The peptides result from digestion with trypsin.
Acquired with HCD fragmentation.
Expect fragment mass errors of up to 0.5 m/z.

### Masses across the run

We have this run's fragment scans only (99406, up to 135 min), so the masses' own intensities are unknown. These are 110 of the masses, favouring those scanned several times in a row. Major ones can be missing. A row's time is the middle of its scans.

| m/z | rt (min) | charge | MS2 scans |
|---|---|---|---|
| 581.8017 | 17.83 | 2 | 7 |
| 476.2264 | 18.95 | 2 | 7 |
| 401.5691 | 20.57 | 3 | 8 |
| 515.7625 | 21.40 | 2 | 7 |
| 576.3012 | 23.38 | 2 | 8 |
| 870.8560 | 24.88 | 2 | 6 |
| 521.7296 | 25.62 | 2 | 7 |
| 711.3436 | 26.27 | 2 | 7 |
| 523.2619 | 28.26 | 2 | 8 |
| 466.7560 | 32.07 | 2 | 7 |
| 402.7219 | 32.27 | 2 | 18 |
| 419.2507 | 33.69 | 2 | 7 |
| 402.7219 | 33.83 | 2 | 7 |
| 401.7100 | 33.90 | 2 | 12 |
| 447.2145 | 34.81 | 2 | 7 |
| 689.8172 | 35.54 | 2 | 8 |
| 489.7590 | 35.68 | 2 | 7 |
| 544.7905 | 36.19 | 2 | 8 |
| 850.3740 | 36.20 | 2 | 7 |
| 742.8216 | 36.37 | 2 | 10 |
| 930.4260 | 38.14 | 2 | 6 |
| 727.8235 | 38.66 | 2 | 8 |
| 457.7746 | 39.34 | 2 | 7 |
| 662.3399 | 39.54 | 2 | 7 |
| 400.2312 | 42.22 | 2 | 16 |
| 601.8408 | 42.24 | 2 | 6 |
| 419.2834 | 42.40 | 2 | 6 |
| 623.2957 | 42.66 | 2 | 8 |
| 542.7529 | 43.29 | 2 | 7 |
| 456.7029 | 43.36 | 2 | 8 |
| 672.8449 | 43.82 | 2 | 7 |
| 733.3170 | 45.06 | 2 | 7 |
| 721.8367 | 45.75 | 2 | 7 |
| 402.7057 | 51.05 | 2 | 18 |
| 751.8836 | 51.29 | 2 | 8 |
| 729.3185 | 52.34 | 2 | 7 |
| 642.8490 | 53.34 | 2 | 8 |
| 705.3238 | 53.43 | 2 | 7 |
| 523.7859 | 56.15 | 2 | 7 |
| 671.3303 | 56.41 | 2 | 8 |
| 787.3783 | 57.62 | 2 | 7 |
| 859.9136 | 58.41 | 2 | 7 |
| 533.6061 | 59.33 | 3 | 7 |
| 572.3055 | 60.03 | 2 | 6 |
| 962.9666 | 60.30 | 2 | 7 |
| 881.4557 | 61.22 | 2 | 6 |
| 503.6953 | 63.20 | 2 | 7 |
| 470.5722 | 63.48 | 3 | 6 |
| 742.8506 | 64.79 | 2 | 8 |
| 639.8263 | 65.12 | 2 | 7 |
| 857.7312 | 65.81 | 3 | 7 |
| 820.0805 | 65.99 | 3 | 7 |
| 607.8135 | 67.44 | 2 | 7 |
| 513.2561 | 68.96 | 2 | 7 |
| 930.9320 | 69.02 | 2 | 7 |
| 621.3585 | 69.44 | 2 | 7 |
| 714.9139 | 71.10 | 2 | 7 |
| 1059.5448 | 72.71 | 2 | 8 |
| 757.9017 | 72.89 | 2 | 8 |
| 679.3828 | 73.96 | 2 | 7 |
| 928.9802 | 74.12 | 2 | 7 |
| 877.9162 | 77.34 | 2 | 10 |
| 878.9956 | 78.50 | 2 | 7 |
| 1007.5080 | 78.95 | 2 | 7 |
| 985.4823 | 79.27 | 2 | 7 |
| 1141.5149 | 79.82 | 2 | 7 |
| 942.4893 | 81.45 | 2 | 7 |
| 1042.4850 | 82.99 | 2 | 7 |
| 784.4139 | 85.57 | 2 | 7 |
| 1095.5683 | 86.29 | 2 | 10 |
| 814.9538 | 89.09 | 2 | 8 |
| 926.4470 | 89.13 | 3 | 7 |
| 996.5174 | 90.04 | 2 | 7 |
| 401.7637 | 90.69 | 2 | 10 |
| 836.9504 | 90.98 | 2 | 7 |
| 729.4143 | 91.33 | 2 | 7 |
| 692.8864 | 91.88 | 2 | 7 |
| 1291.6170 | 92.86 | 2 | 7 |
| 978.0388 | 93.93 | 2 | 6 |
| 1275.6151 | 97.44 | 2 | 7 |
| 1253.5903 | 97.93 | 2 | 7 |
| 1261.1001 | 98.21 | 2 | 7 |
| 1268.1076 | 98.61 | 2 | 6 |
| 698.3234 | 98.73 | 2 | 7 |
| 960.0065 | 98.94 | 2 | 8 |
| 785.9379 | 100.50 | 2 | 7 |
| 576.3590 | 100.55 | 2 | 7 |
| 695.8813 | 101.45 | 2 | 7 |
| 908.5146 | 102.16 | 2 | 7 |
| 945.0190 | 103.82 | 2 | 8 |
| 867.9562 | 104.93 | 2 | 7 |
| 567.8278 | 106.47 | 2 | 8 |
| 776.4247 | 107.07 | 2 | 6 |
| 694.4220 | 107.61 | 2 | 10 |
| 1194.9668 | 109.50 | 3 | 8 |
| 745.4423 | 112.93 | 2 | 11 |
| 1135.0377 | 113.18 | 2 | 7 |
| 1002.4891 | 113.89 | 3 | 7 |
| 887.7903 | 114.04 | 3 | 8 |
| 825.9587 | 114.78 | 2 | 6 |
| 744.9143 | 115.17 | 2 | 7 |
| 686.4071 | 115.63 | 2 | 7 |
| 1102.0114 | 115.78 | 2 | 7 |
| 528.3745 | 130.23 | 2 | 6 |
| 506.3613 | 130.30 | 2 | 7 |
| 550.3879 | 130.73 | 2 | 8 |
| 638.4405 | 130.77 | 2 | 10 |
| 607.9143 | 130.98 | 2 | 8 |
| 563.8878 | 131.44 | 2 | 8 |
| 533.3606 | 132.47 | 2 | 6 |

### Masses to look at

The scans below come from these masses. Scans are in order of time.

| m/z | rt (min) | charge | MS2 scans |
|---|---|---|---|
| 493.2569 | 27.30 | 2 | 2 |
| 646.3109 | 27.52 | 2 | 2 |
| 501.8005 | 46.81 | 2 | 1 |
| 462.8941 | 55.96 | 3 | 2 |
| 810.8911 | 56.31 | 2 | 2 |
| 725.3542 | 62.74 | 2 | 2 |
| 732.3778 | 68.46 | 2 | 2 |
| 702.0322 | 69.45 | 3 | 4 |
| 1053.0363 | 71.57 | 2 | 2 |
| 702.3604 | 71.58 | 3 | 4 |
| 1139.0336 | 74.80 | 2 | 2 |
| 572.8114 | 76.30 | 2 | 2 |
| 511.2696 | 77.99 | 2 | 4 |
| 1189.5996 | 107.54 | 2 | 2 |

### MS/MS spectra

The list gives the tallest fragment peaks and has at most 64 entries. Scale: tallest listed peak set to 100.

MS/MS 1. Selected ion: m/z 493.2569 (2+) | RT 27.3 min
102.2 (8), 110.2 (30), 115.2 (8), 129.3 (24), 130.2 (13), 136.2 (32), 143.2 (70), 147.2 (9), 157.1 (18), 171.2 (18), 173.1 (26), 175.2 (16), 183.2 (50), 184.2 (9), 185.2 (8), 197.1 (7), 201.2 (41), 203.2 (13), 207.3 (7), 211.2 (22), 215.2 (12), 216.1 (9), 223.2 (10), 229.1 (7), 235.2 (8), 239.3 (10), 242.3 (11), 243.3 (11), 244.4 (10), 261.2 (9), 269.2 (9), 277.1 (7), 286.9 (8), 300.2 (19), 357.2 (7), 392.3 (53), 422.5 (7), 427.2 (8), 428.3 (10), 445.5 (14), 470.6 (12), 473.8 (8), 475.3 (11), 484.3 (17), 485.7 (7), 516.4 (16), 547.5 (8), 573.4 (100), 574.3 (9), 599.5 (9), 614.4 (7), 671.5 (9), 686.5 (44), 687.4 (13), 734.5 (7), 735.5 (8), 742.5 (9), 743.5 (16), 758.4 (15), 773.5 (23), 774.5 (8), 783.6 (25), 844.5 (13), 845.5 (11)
Candidate: SDPLGAQAAR
Estimated confidence: 99%
Fragment matches: 175.2 -> a2 or y1; 203.2 -> b2; 300.2 -> b3; 392.3 -> y8(2+); 428.3 -> y4-NH3; 445.5 -> y4; 484.3 -> precursor-H2O(2+); 516.4 -> y5; 573.4 -> y6; 574.3 -> y6 13C; 686.5 -> y7; 687.4 -> y7 13C; 783.6 -> y8

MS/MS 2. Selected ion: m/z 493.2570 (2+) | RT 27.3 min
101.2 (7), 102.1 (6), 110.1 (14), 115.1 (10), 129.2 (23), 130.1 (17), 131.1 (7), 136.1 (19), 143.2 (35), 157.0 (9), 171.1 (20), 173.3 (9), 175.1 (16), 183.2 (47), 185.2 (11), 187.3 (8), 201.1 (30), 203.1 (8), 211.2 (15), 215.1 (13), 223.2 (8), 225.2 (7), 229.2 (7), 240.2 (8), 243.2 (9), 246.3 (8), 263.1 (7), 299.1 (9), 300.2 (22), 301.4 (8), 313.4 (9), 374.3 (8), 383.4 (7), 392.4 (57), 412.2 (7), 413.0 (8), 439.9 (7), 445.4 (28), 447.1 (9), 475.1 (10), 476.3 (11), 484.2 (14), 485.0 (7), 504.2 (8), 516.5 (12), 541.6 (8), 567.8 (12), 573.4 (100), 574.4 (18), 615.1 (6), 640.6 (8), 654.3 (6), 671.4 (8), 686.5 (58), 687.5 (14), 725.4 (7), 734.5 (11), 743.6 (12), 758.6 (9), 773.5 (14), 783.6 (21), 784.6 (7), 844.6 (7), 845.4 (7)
The same precursor as scan 1 and at about the same time. Recurring here: that scan's b2, b3, y4, y5, y6, y7, y8 and y8(2+).
Candidate: SDPLGAQAAR
Estimated confidence: 99%
Fragment matches: 175.1 -> y1 or a2; 185.2 -> b2-H2O; 203.1 -> b2; 229.2 -> y2-NH3; 246.3 -> y2; 300.2 -> b3; 392.4 -> y8(2+); 445.4 -> y4; 516.5 -> y5; 573.4 -> y6; 574.4 -> y6 13C; 686.5 -> y7; 687.5 -> y7 13C; 783.6 -> y8; 784.6 -> y8 13C

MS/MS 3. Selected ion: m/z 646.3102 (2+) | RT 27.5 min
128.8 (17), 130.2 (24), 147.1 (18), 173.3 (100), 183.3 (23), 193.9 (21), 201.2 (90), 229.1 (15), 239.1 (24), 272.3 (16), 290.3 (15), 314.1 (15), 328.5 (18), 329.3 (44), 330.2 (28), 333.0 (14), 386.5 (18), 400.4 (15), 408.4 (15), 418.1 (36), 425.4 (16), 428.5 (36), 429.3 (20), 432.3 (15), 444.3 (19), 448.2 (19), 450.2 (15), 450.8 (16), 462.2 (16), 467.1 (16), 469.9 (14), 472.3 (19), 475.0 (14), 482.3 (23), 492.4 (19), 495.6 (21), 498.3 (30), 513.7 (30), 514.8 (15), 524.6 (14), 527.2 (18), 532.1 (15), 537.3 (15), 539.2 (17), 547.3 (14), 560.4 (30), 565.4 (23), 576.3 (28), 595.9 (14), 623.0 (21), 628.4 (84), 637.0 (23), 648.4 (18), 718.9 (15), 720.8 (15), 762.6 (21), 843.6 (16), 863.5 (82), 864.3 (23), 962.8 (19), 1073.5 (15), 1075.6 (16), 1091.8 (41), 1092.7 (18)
Candidate: TVEVTNTDAEGR
Estimated confidence: 99%
Fragment matches: 173.3 -> a2; 183.3 -> b2-H2O; 201.2 -> b2; 330.2 -> b3; 429.3 -> b4; 432.3 -> y4; 547.3 -> y5; 595.9 -> y11(2+); 648.4 -> y6; 843.6 -> b8-NH3; 863.5 -> y8; 1091.8 -> y10; 1092.7 -> y10 13C

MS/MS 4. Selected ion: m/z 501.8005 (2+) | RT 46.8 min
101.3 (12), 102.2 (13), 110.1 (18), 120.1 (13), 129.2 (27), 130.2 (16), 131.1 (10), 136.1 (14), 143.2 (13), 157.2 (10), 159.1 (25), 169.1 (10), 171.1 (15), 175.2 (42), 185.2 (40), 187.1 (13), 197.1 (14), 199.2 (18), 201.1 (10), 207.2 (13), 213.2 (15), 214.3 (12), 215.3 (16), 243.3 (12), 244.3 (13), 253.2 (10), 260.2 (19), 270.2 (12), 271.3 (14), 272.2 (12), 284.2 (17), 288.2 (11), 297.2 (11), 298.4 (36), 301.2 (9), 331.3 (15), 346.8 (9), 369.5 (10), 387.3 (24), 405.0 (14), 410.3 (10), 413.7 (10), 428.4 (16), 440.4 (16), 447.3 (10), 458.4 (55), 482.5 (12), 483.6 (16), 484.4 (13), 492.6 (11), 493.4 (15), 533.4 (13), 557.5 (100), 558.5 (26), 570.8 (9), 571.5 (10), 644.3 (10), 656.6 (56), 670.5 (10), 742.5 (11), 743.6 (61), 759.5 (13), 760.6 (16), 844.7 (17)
Candidate: TGTSVVAVIR
Estimated confidence: 99%
Fragment matches: 157.2 -> y1-H2O; 159.1 -> b2; 175.2 -> y1; 260.2 -> b3; 288.2 -> y2; 387.3 -> y3; 428.4 -> b5-H2O; 440.4 -> y4-H2O; 458.4 -> y4; 557.5 -> y5; 558.5 -> y5 13C; 656.6 -> y6; 743.6 -> y7; 844.7 -> y8

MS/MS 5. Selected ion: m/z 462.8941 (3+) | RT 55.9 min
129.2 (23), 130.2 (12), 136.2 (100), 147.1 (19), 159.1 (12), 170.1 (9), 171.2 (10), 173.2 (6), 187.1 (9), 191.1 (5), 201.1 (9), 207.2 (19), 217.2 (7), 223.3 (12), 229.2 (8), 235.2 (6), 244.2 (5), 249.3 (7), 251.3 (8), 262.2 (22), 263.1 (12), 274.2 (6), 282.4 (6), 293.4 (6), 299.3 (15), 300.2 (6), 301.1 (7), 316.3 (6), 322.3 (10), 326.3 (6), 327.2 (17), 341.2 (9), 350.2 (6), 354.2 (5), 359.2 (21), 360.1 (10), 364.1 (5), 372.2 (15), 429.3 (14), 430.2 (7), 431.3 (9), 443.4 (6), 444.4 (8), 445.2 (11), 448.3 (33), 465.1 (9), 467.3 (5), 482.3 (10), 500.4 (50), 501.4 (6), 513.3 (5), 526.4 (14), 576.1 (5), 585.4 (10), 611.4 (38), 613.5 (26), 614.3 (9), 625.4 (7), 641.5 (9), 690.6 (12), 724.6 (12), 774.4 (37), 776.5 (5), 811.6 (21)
Candidate: KGADAGIYYWDK
Estimated confidence: 99%
Fragment matches: 129.2 -> y1-H2O or b3(2+); 136.2 -> immonium Y; 147.1 -> y1; 159.1 -> immonium W; 229.2 -> a3; 244.2 -> y2-H2O; 262.2 -> y2; 354.2 -> b4-H2O; 372.2 -> b4; 431.3 -> y3-NH3; 443.4 -> b5; 444.4 -> y6(2+); 448.3 -> y3; 482.3 -> b6-H2O; 500.4 -> b6; 501.4 -> b6 13C; 611.4 -> y4; 613.5 -> b7; 614.3 -> b7 13C; 774.4 -> y5; 776.5 -> b8

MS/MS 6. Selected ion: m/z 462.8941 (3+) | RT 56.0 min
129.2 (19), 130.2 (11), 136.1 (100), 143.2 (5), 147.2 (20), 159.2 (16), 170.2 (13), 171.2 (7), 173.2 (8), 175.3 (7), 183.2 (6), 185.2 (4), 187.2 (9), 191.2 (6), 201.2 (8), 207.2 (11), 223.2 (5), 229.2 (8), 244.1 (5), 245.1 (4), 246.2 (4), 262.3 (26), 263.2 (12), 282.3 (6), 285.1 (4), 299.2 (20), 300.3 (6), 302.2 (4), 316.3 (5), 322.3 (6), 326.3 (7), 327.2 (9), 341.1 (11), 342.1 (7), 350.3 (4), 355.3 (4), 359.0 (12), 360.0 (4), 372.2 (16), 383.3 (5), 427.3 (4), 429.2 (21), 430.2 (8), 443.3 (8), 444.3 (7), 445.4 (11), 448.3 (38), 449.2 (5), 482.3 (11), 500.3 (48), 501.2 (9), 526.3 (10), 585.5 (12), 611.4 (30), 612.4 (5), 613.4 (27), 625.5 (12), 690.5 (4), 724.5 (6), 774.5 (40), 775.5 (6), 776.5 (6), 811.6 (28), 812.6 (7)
The same precursor as scan 5 and at about the same time. Recurring here: scan 5's b6, b7, b8, y1, y2, y3, y4 and y5.
Candidate: KGADAGIYYWDK
Estimated confidence: 99%
Fragment matches: 129.2 -> y1-H2O or b3(2+); 136.1 -> immonium Y; 147.2 -> y1; 159.2 -> immonium W; 229.2 -> a3; 262.3 -> y2; 355.3 -> b4-NH3; 372.2 -> b4; 443.3 -> b5; 448.3 -> y3; 449.2 -> y3 13C; 482.3 -> b6-H2O; 500.3 -> b6; 501.2 -> b6 13C; 611.4 -> y4; 612.4 -> y4 13C; 613.4 -> b7; 774.5 -> y5; 775.5 -> y5 13C; 776.5 -> b8

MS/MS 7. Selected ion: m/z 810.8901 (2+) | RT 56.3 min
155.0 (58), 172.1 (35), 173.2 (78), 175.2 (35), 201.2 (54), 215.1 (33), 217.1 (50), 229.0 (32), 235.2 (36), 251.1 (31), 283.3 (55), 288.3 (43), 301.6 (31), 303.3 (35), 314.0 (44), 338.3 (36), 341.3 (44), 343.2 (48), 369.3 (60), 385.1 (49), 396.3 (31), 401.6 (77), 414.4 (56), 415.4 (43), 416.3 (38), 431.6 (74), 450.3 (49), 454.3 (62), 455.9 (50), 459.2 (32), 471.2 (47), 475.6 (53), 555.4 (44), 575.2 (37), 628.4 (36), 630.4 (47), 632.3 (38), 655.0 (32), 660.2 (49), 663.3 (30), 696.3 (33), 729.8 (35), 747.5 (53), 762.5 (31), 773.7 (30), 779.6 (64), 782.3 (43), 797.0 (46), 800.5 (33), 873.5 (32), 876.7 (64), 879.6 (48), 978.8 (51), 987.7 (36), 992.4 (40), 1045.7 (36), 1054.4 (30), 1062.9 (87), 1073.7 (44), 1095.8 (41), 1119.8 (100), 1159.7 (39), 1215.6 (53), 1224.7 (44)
Candidate: ATEAEGGEVFTDAPVK
Estimated confidence: 99%
Fragment matches: 173.2 -> b2; 343.2 -> y3; 414.4 -> y4; 630.4 -> y6; 876.7 -> y8; 1062.9 -> y10; 1119.8 -> y11

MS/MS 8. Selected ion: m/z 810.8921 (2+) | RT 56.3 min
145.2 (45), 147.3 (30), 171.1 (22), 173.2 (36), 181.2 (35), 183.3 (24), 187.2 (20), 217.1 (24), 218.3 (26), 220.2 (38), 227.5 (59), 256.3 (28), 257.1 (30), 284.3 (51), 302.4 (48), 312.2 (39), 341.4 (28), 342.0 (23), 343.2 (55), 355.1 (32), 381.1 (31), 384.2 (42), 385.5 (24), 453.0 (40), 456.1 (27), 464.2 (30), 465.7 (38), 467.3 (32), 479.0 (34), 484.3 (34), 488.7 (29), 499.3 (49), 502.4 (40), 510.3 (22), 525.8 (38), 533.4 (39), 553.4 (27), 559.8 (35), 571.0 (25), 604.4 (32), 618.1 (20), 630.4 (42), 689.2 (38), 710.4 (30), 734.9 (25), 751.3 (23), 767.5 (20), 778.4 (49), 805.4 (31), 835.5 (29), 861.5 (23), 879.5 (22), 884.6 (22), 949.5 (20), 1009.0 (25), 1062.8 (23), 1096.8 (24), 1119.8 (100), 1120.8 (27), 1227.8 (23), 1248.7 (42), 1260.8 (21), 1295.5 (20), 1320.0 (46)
Same precursor as scan 7 and at about the same time. Recurring here: scan 7's b2, y3, y6, y10 and y11.
Candidate: ATEAEGGEVFTDAPVK
Estimated confidence: 99%
Fragment matches: 145.2 -> a2; 147.3 -> y1; 173.2 -> b2; 284.3 -> b3-H2O; 302.4 -> b3; 343.2 -> y3; 502.4 -> b5; 630.4 -> y6; 1062.8 -> y10; 1119.8 -> y11; 1120.8 -> y11 13C; 1248.7 -> y12; 1260.8 -> b13-H2O; 1320.0 -> y13

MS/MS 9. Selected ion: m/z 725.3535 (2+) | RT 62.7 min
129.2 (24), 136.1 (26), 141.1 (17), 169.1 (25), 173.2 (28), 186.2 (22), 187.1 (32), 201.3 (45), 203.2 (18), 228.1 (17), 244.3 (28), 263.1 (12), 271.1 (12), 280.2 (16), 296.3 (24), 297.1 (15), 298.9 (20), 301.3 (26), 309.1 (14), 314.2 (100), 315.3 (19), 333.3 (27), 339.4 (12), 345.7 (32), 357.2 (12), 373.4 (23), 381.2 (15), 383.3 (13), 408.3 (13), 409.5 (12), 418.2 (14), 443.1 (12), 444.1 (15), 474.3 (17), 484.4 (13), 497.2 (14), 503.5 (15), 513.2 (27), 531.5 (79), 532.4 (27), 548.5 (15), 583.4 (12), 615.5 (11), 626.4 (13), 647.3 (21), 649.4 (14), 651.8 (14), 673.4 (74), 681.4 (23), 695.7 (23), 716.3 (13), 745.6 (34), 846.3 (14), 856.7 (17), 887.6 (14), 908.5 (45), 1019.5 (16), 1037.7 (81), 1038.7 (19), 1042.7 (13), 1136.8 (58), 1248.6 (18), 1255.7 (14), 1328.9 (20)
Candidate: NAQVEYVDPTWK
Estimated confidence: 99%
Fragment matches: 129.2 -> y1-H2O; 136.1 -> immonium Y; 169.1 -> b2-NH3; 186.2 -> b2; 296.3 -> b3-H2O; 314.2 -> b3; 333.3 -> y2; 373.4 -> y6(2+); 531.5 -> y4; 532.4 -> y4 13C; 745.6 -> y6; 908.5 -> y7; 1037.7 -> y8; 1038.7 -> y8 13C; 1136.8 -> y9

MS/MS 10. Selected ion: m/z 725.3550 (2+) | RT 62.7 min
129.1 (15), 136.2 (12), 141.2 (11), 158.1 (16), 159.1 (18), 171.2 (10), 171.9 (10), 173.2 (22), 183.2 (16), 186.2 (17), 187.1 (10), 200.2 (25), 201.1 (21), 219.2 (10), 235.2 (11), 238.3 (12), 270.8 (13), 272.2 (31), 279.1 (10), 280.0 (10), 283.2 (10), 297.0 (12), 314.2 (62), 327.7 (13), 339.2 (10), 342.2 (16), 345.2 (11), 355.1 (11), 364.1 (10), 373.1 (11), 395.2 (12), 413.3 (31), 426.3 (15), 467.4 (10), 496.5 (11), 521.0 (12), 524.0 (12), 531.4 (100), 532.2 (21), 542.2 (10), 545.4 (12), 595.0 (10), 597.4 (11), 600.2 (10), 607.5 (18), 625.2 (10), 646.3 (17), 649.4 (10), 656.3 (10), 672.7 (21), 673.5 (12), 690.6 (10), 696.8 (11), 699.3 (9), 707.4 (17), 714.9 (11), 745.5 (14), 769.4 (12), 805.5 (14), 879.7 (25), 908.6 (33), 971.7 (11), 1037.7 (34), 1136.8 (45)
Same precursor as scan 9 and at about the same time. The peaks in common include scan 9's b2, b3, y4, y6, y7, y8 and y9.
Candidate: NAQVEYVDPTWK
Estimated confidence: 99%
Fragment matches: 129.1 -> y1-H2O; 136.2 -> immonium Y; 158.1 -> a2; 159.1 -> immonium W; 186.2 -> b2; 314.2 -> b3; 395.2 -> b4-H2O; 413.3 -> b4; 531.4 -> y4; 532.2 -> y4 13C; 542.2 -> b5; 646.3 -> y5; 745.5 -> y6; 908.6 -> y7; 1037.7 -> y8; 1136.8 -> y9

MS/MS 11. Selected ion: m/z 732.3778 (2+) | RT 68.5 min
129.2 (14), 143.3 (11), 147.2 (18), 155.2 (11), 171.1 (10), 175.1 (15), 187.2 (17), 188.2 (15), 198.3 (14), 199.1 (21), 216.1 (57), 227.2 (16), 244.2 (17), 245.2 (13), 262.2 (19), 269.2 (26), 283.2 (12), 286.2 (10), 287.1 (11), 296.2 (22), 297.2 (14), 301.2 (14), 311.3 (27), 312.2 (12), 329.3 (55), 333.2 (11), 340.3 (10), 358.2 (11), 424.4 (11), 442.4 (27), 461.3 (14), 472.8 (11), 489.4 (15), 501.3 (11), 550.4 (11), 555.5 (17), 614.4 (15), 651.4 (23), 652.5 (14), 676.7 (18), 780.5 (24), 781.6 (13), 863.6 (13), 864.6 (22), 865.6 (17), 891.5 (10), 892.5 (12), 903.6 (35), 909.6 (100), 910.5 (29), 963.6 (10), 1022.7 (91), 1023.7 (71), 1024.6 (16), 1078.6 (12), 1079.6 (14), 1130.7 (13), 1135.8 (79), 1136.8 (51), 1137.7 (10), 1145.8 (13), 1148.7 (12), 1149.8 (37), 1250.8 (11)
Candidate: NTLLLEEYNQAR
Estimated confidence: 99%
Fragment matches: 175.1 -> y1; 198.3 -> b2-H2O; 199.1 -> b2-NH3; 216.1 -> b2; 301.2 -> a3; 311.3 -> b3-H2O; 329.3 -> b3; 424.4 -> b4-H2O; 442.4 -> b4; 555.5 -> b5; 651.4 -> y5; 780.5 -> y6; 781.6 -> y6 13C; 891.5 -> y7-H2O; 892.5 -> y7-NH3; 909.6 -> y7; 910.5 -> y7 13C; 1022.7 -> y8; 1023.7 -> y8 13C; 1135.8 -> y9; 1136.8 -> y9 13C

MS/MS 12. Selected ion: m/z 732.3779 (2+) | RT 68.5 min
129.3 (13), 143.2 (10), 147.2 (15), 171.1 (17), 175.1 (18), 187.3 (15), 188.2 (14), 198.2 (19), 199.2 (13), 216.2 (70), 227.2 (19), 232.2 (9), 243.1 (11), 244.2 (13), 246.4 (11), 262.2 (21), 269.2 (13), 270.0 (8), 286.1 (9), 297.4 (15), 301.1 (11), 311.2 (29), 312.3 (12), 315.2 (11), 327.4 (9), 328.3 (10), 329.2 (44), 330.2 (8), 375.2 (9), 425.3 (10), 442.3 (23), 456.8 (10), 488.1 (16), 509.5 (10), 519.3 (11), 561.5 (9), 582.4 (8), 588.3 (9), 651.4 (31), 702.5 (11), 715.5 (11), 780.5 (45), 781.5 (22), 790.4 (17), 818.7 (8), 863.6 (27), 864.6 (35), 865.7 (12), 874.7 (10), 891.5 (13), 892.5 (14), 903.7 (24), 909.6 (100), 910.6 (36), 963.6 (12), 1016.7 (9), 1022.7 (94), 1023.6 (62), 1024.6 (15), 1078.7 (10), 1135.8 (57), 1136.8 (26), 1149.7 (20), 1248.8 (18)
The same precursor as scan 11 and at about the same time. Recurring here: that scan's b3, b4, y1, y5, y6, y7, y8 and y9.
Candidate: NTLLLEEYNQAR
Estimated confidence: 99%
Fragment matches: 175.1 -> y1; 198.2 -> b2-H2O; 216.2 -> b2; 246.4 -> y2; 311.2 -> b3-H2O; 329.2 -> b3; 425.3 -> b4-NH3; 442.3 -> b4; 651.4 -> y5; 780.5 -> y6; 781.5 -> y6 13C; 891.5 -> y7-H2O; 892.5 -> y7-NH3; 909.6 -> y7; 910.6 -> y7 13C; 1022.7 -> y8; 1023.6 -> y8 13C; 1135.8 -> y9; 1136.8 -> y9 13C; 1248.8 -> y10

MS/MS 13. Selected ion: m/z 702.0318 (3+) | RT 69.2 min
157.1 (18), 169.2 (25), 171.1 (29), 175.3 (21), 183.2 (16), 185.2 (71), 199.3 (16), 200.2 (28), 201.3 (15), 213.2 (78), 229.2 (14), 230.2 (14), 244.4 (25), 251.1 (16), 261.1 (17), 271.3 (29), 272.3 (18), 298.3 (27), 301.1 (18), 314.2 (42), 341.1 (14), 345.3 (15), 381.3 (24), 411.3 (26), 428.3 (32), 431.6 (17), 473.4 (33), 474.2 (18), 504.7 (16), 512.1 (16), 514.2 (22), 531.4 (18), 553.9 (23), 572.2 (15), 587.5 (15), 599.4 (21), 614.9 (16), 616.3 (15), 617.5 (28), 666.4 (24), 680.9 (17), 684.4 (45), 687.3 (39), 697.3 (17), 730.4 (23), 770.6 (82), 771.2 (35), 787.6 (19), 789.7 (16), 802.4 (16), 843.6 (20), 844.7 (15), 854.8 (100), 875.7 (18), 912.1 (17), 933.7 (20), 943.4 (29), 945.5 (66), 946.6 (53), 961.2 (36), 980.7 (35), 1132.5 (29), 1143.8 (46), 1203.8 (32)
Candidate: LAPDPAPEAVYHLNGEAAIR
Estimated confidence: 99%
Fragment matches: 175.3 -> y1; 185.2 -> b2; 514.2 -> y14(3+); 553.9 -> b11-H2O(2+); 572.2 -> y10(2+); 599.4 -> y6-NH3; 616.3 -> y6; 730.4 -> y7; 770.6 -> y14(2+); 843.6 -> y8; 854.8 -> y16(2+); 912.1 -> y17(2+); 980.7 -> y9; 1143.8 -> y10

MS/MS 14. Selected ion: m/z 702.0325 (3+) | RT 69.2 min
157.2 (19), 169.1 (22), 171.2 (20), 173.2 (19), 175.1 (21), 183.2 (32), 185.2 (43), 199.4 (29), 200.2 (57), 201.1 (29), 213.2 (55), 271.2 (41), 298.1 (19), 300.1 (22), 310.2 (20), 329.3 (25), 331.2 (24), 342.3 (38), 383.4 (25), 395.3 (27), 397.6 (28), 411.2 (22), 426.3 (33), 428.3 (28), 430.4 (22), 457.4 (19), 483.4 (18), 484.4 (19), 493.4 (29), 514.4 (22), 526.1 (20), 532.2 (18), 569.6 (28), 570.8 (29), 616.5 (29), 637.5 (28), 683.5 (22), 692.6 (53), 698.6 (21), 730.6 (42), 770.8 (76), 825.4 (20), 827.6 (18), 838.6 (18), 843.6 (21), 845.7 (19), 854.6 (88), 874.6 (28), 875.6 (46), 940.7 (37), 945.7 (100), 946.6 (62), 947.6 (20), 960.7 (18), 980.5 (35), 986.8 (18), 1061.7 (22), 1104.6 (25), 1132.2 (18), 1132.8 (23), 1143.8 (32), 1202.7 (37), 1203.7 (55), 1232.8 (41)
Same precursor as scan 13 and at about the same time. Shared peaks include that scan's y6, y7, y8, y9, y10, y14(2+), y14(3+) and y16(2+).
Candidate: LAPDPAPEAVYHLNGEAAIR
Estimated confidence: 99%
Fragment matches: 157.2 -> a2 or y1-H2O; 175.1 -> y1; 185.2 -> b2; 430.4 -> y4; 514.4 -> y14(3+); 616.5 -> y6; 730.6 -> y7; 770.8 -> y14(2+); 843.6 -> y8; 854.6 -> y16(2+); 960.7 -> y18(2+); 980.5 -> y9; 1143.8 -> y10

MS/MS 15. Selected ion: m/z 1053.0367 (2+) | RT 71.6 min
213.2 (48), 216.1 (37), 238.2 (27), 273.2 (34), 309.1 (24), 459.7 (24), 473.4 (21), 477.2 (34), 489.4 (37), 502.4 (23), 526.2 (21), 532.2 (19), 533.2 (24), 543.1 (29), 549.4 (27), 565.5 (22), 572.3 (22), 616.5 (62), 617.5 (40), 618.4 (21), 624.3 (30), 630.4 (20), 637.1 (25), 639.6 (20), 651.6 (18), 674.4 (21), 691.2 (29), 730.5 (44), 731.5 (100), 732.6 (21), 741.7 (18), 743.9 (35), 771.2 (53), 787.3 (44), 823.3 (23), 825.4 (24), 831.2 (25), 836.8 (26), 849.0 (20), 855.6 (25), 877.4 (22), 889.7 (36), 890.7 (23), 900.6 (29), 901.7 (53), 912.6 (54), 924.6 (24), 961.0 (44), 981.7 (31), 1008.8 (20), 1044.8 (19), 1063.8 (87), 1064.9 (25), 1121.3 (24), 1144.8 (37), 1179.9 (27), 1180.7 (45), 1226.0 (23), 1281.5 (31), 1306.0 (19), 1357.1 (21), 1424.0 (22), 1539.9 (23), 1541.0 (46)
Relative to scan 14, the neutral mass is about 0.98 Da heavier. Recurring here: that scan's y6, y14(2+) and y18(2+).
Candidate: LAPDPAPEAVYHLN[Deamidated]GEAAIR
Estimated confidence: 65%
Fragment matches: 565.5 -> b6; 616.5 -> y6; 731.5 -> y7; 732.6 -> y7 13C; 771.2 -> y14(2+); 912.6 -> y17(2+); 961.0 -> y18(2+); 981.7 -> y9; 1144.8 -> y10; 1541.0 -> y14

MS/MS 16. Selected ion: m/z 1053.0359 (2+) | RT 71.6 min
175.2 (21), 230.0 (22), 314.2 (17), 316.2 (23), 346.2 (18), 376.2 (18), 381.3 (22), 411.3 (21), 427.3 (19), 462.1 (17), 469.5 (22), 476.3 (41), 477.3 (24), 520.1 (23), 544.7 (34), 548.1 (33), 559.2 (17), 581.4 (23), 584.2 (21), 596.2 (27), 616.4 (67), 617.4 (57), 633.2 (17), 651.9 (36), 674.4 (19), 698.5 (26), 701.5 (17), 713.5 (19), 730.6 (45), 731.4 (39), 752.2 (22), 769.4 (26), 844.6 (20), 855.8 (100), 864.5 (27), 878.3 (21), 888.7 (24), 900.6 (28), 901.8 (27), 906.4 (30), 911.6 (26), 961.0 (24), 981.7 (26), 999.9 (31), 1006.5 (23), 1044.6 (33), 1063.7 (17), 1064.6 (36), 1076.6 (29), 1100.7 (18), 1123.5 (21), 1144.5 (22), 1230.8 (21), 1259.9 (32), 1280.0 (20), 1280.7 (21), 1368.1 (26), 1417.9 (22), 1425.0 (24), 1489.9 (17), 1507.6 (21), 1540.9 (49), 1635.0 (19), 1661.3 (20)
Compared with scan 14, this peptide measures about 0.98 Da heavier. Recurring here: that scan's y1, y6 and y18(2+).
Candidate: LAPDPAPEAVYHLN[Deamidated]GEAAIR
Estimated confidence: 85%
Fragment matches: 175.2 -> y1; 476.3 -> b5-H2O; 559.2 -> y5; 616.4 -> y6; 713.5 -> y7-H2O or y13-H2O(2+); 844.6 -> y8; 961.0 -> y18(2+); 981.7 -> y9; 1144.5 -> y10; 1489.9 -> b14; 1540.9 -> y14

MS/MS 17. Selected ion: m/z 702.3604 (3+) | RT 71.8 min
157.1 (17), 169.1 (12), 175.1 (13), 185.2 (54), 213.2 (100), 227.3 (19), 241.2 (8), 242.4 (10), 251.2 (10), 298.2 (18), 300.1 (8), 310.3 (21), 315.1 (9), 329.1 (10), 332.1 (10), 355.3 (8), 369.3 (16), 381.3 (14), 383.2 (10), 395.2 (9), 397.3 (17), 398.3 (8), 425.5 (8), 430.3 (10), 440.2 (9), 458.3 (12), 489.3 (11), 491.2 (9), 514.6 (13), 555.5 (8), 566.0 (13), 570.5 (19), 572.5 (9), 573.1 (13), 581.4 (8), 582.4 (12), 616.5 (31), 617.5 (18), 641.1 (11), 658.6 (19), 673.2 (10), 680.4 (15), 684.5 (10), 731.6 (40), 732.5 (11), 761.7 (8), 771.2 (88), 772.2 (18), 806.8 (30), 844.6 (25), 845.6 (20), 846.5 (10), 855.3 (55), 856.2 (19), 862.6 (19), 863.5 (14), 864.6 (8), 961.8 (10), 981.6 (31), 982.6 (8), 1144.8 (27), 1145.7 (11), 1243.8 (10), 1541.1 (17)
The same neutral mass as scan 16, at another charge and at about the same time. Shared peaks include that scan's y1, y6, y8, y9, y10 and y14.
Candidate: LAPDPAPEAVYHLN[Deamidated]GEAAIR
Estimated confidence: 95%
Fragment matches: 175.1 -> y1; 185.2 -> b2; 300.1 -> y6-H2O(2+); 397.3 -> b4; 430.3 -> y4; 514.6 -> y14(3+); 570.5 -> y16(3+); 573.1 -> y10(2+); 616.5 -> y6; 731.6 -> y7; 732.5 -> y7 13C; 771.2 -> y14(2+); 806.8 -> y15(2+); 844.6 -> y8; 855.3 -> y16(2+); 862.6 -> b9; 981.6 -> y9; 982.6 -> y9 13C; 1144.8 -> y10; 1145.7 -> y10 13C; 1243.8 -> y11; 1541.1 -> y14

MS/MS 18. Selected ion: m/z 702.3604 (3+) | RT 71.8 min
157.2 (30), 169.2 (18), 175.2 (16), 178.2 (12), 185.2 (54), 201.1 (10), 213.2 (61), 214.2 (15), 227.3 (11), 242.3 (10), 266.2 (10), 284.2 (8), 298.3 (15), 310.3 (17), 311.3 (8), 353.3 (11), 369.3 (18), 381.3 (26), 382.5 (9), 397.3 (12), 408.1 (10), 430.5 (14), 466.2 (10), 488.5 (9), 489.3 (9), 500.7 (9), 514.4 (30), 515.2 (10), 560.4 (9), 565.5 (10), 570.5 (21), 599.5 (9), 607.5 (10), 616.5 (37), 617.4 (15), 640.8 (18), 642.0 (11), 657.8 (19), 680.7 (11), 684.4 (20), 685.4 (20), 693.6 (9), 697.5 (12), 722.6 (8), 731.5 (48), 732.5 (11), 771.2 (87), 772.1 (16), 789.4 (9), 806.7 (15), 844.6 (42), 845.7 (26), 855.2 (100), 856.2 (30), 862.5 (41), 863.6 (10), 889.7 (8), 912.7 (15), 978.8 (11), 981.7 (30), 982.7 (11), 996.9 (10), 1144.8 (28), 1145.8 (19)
The same precursor as scan 17 and at about the same time. The peaks in common include that scan's y6, y7, y8, y9, y10, y14(2+), y15(2+) and y16(2+).
Candidate: LAPDPAPEAVYHLN[Deamidated]GEAAIR
Estimated confidence: 95%
Fragment matches: 157.2 -> y1-H2O or a2; 175.2 -> y1; 185.2 -> b2; 369.3 -> a4; 397.3 -> b4; 430.5 -> y4; 565.5 -> b6; 599.5 -> y6-NH3; 616.5 -> y6; 617.4 -> y6 13C; 722.6 -> y13(2+); 731.5 -> y7; 732.5 -> y7 13C; 771.2 -> y14(2+); 806.7 -> y15(2+); 844.6 -> y8; 845.7 -> y8 13C; 855.2 -> y16(2+); 862.5 -> b9; 863.6 -> b9 13C; 912.7 -> y17(2+); 981.7 -> y9; 982.7 -> y9 13C; 996.9 -> y19(2+); 1144.8 -> y10; 1145.8 -> y10 13C

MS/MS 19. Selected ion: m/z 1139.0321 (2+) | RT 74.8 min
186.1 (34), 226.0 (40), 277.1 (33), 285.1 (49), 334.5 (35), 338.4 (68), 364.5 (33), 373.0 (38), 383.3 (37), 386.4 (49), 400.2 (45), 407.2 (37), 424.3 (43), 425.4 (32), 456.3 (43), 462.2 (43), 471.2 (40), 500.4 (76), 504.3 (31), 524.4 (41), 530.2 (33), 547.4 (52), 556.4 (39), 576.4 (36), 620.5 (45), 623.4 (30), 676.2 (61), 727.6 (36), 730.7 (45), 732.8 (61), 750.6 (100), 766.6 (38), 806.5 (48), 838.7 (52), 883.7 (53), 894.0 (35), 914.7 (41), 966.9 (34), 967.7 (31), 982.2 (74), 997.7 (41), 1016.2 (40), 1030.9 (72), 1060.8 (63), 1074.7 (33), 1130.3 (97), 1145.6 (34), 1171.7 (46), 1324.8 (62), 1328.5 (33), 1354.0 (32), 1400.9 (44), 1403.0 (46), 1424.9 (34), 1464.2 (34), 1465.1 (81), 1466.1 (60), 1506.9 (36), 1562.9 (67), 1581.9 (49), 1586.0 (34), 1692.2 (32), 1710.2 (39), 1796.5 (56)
Candidate: no confident match

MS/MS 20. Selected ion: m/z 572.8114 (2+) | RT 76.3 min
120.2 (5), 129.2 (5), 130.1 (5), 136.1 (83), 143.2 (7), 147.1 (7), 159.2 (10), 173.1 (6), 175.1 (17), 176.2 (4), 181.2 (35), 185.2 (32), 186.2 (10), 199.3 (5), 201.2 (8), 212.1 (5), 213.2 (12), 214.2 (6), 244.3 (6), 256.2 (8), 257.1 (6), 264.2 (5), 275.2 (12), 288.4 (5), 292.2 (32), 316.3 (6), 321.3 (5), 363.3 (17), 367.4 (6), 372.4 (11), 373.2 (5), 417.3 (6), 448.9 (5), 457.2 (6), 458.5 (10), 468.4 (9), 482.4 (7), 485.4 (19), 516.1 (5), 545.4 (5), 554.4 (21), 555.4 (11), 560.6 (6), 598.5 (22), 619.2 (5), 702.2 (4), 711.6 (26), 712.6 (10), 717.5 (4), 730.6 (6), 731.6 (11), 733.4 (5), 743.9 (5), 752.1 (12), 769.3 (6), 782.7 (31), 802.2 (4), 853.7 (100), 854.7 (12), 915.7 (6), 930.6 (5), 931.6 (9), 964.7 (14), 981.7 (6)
Candidate: YQAALIFYR
Estimated confidence: 99%
Fragment matches: 120.2 -> immonium F; 175.1 -> y1; 264.2 -> a2; 275.2 -> b2-NH3; 292.2 -> b2; 321.3 -> y2-NH3; 363.3 -> b3; 417.3 -> b4-NH3; 468.4 -> y3-NH3; 485.4 -> y3; 598.5 -> y4; 711.6 -> y5; 712.6 -> y5 13C; 782.7 -> y6; 853.7 -> y7; 854.7 -> y7 13C; 964.7 -> y8-NH3; 981.7 -> y8

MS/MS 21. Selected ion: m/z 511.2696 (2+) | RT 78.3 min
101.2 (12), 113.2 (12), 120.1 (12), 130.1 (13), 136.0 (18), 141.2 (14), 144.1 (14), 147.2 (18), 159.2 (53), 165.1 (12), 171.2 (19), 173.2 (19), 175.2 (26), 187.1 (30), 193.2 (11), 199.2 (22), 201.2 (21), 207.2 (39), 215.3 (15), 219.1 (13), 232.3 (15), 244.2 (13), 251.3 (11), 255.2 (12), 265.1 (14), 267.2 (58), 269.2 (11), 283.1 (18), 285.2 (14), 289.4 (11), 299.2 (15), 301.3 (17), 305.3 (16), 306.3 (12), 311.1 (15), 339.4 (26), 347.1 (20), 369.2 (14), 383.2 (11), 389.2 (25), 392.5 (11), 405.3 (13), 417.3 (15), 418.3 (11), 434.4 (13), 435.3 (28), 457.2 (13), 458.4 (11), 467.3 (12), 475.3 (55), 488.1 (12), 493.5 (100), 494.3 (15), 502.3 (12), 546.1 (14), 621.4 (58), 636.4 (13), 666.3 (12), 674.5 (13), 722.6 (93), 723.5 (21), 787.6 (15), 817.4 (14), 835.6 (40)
Candidate: DALTGELFR
Estimated confidence: 90%
Fragment matches: 120.1 -> immonium F; 159.2 -> a2; 175.2 -> y1; 187.1 -> b2; 417.3 -> y3-H2O; 435.3 -> y3; 502.3 -> precursor-H2O(2+); 621.4 -> y5; 722.6 -> y6; 723.5 -> y6 13C; 835.6 -> y7

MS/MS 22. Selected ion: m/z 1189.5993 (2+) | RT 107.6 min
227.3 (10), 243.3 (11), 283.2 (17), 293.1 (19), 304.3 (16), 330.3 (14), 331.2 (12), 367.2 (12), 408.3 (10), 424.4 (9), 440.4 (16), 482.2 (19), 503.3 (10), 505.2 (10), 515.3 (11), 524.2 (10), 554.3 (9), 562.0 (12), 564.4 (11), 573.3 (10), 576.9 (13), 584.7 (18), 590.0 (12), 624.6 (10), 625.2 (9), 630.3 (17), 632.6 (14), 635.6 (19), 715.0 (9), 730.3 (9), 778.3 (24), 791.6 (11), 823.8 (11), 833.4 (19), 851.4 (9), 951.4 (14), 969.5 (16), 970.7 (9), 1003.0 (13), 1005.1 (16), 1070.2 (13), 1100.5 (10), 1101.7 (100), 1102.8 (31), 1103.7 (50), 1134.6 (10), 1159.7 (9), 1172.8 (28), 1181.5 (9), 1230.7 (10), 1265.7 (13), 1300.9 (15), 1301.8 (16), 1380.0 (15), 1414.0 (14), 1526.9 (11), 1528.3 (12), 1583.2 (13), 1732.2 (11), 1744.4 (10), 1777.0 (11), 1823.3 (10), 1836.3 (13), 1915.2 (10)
Candidate: DFSLTATDLLQAPEGSVTEAGVR picked at isotope +1
Estimated confidence: 90%
Fragment matches: 564.4 -> b5; 632.6 -> y6; 635.6 -> b6; 833.4 -> b8-H2O; 851.4 -> b8; 1101.7 -> y11; 1102.8 -> y11 13C; 1172.8 -> y12; 1300.9 -> y13; 1414.0 -> y14; 1526.9 -> y15; 1915.2 -> y19

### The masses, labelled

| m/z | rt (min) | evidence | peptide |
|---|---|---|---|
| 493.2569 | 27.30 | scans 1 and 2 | SDPLGAQAAR |
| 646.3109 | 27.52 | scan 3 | TVEVTNTDAEGR |
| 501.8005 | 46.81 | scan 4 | TGTSVVAVIR |
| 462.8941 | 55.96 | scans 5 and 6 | KGADAGIYYWDK |
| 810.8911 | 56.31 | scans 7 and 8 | ATEAEGGEVFTDAPVK |
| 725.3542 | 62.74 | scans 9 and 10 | NAQVEYVDPTWK |
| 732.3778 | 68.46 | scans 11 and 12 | NTLLLEEYNQAR |
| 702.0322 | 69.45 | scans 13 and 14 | LAPDPAPEAVYHLNGEAAIR |
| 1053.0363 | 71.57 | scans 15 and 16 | LAPDPAPEAVYHLN[Deamidated]GEAAIR |
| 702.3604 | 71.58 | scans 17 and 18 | LAPDPAPEAVYHLN[Deamidated]GEAAIR |
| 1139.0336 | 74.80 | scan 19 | not assigned |
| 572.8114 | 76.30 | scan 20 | YQAALIFYR |
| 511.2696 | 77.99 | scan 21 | DALTGELFR |
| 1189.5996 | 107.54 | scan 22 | DFSLTATDLLQAPEGSVTEAGVR picked at isotope +1 |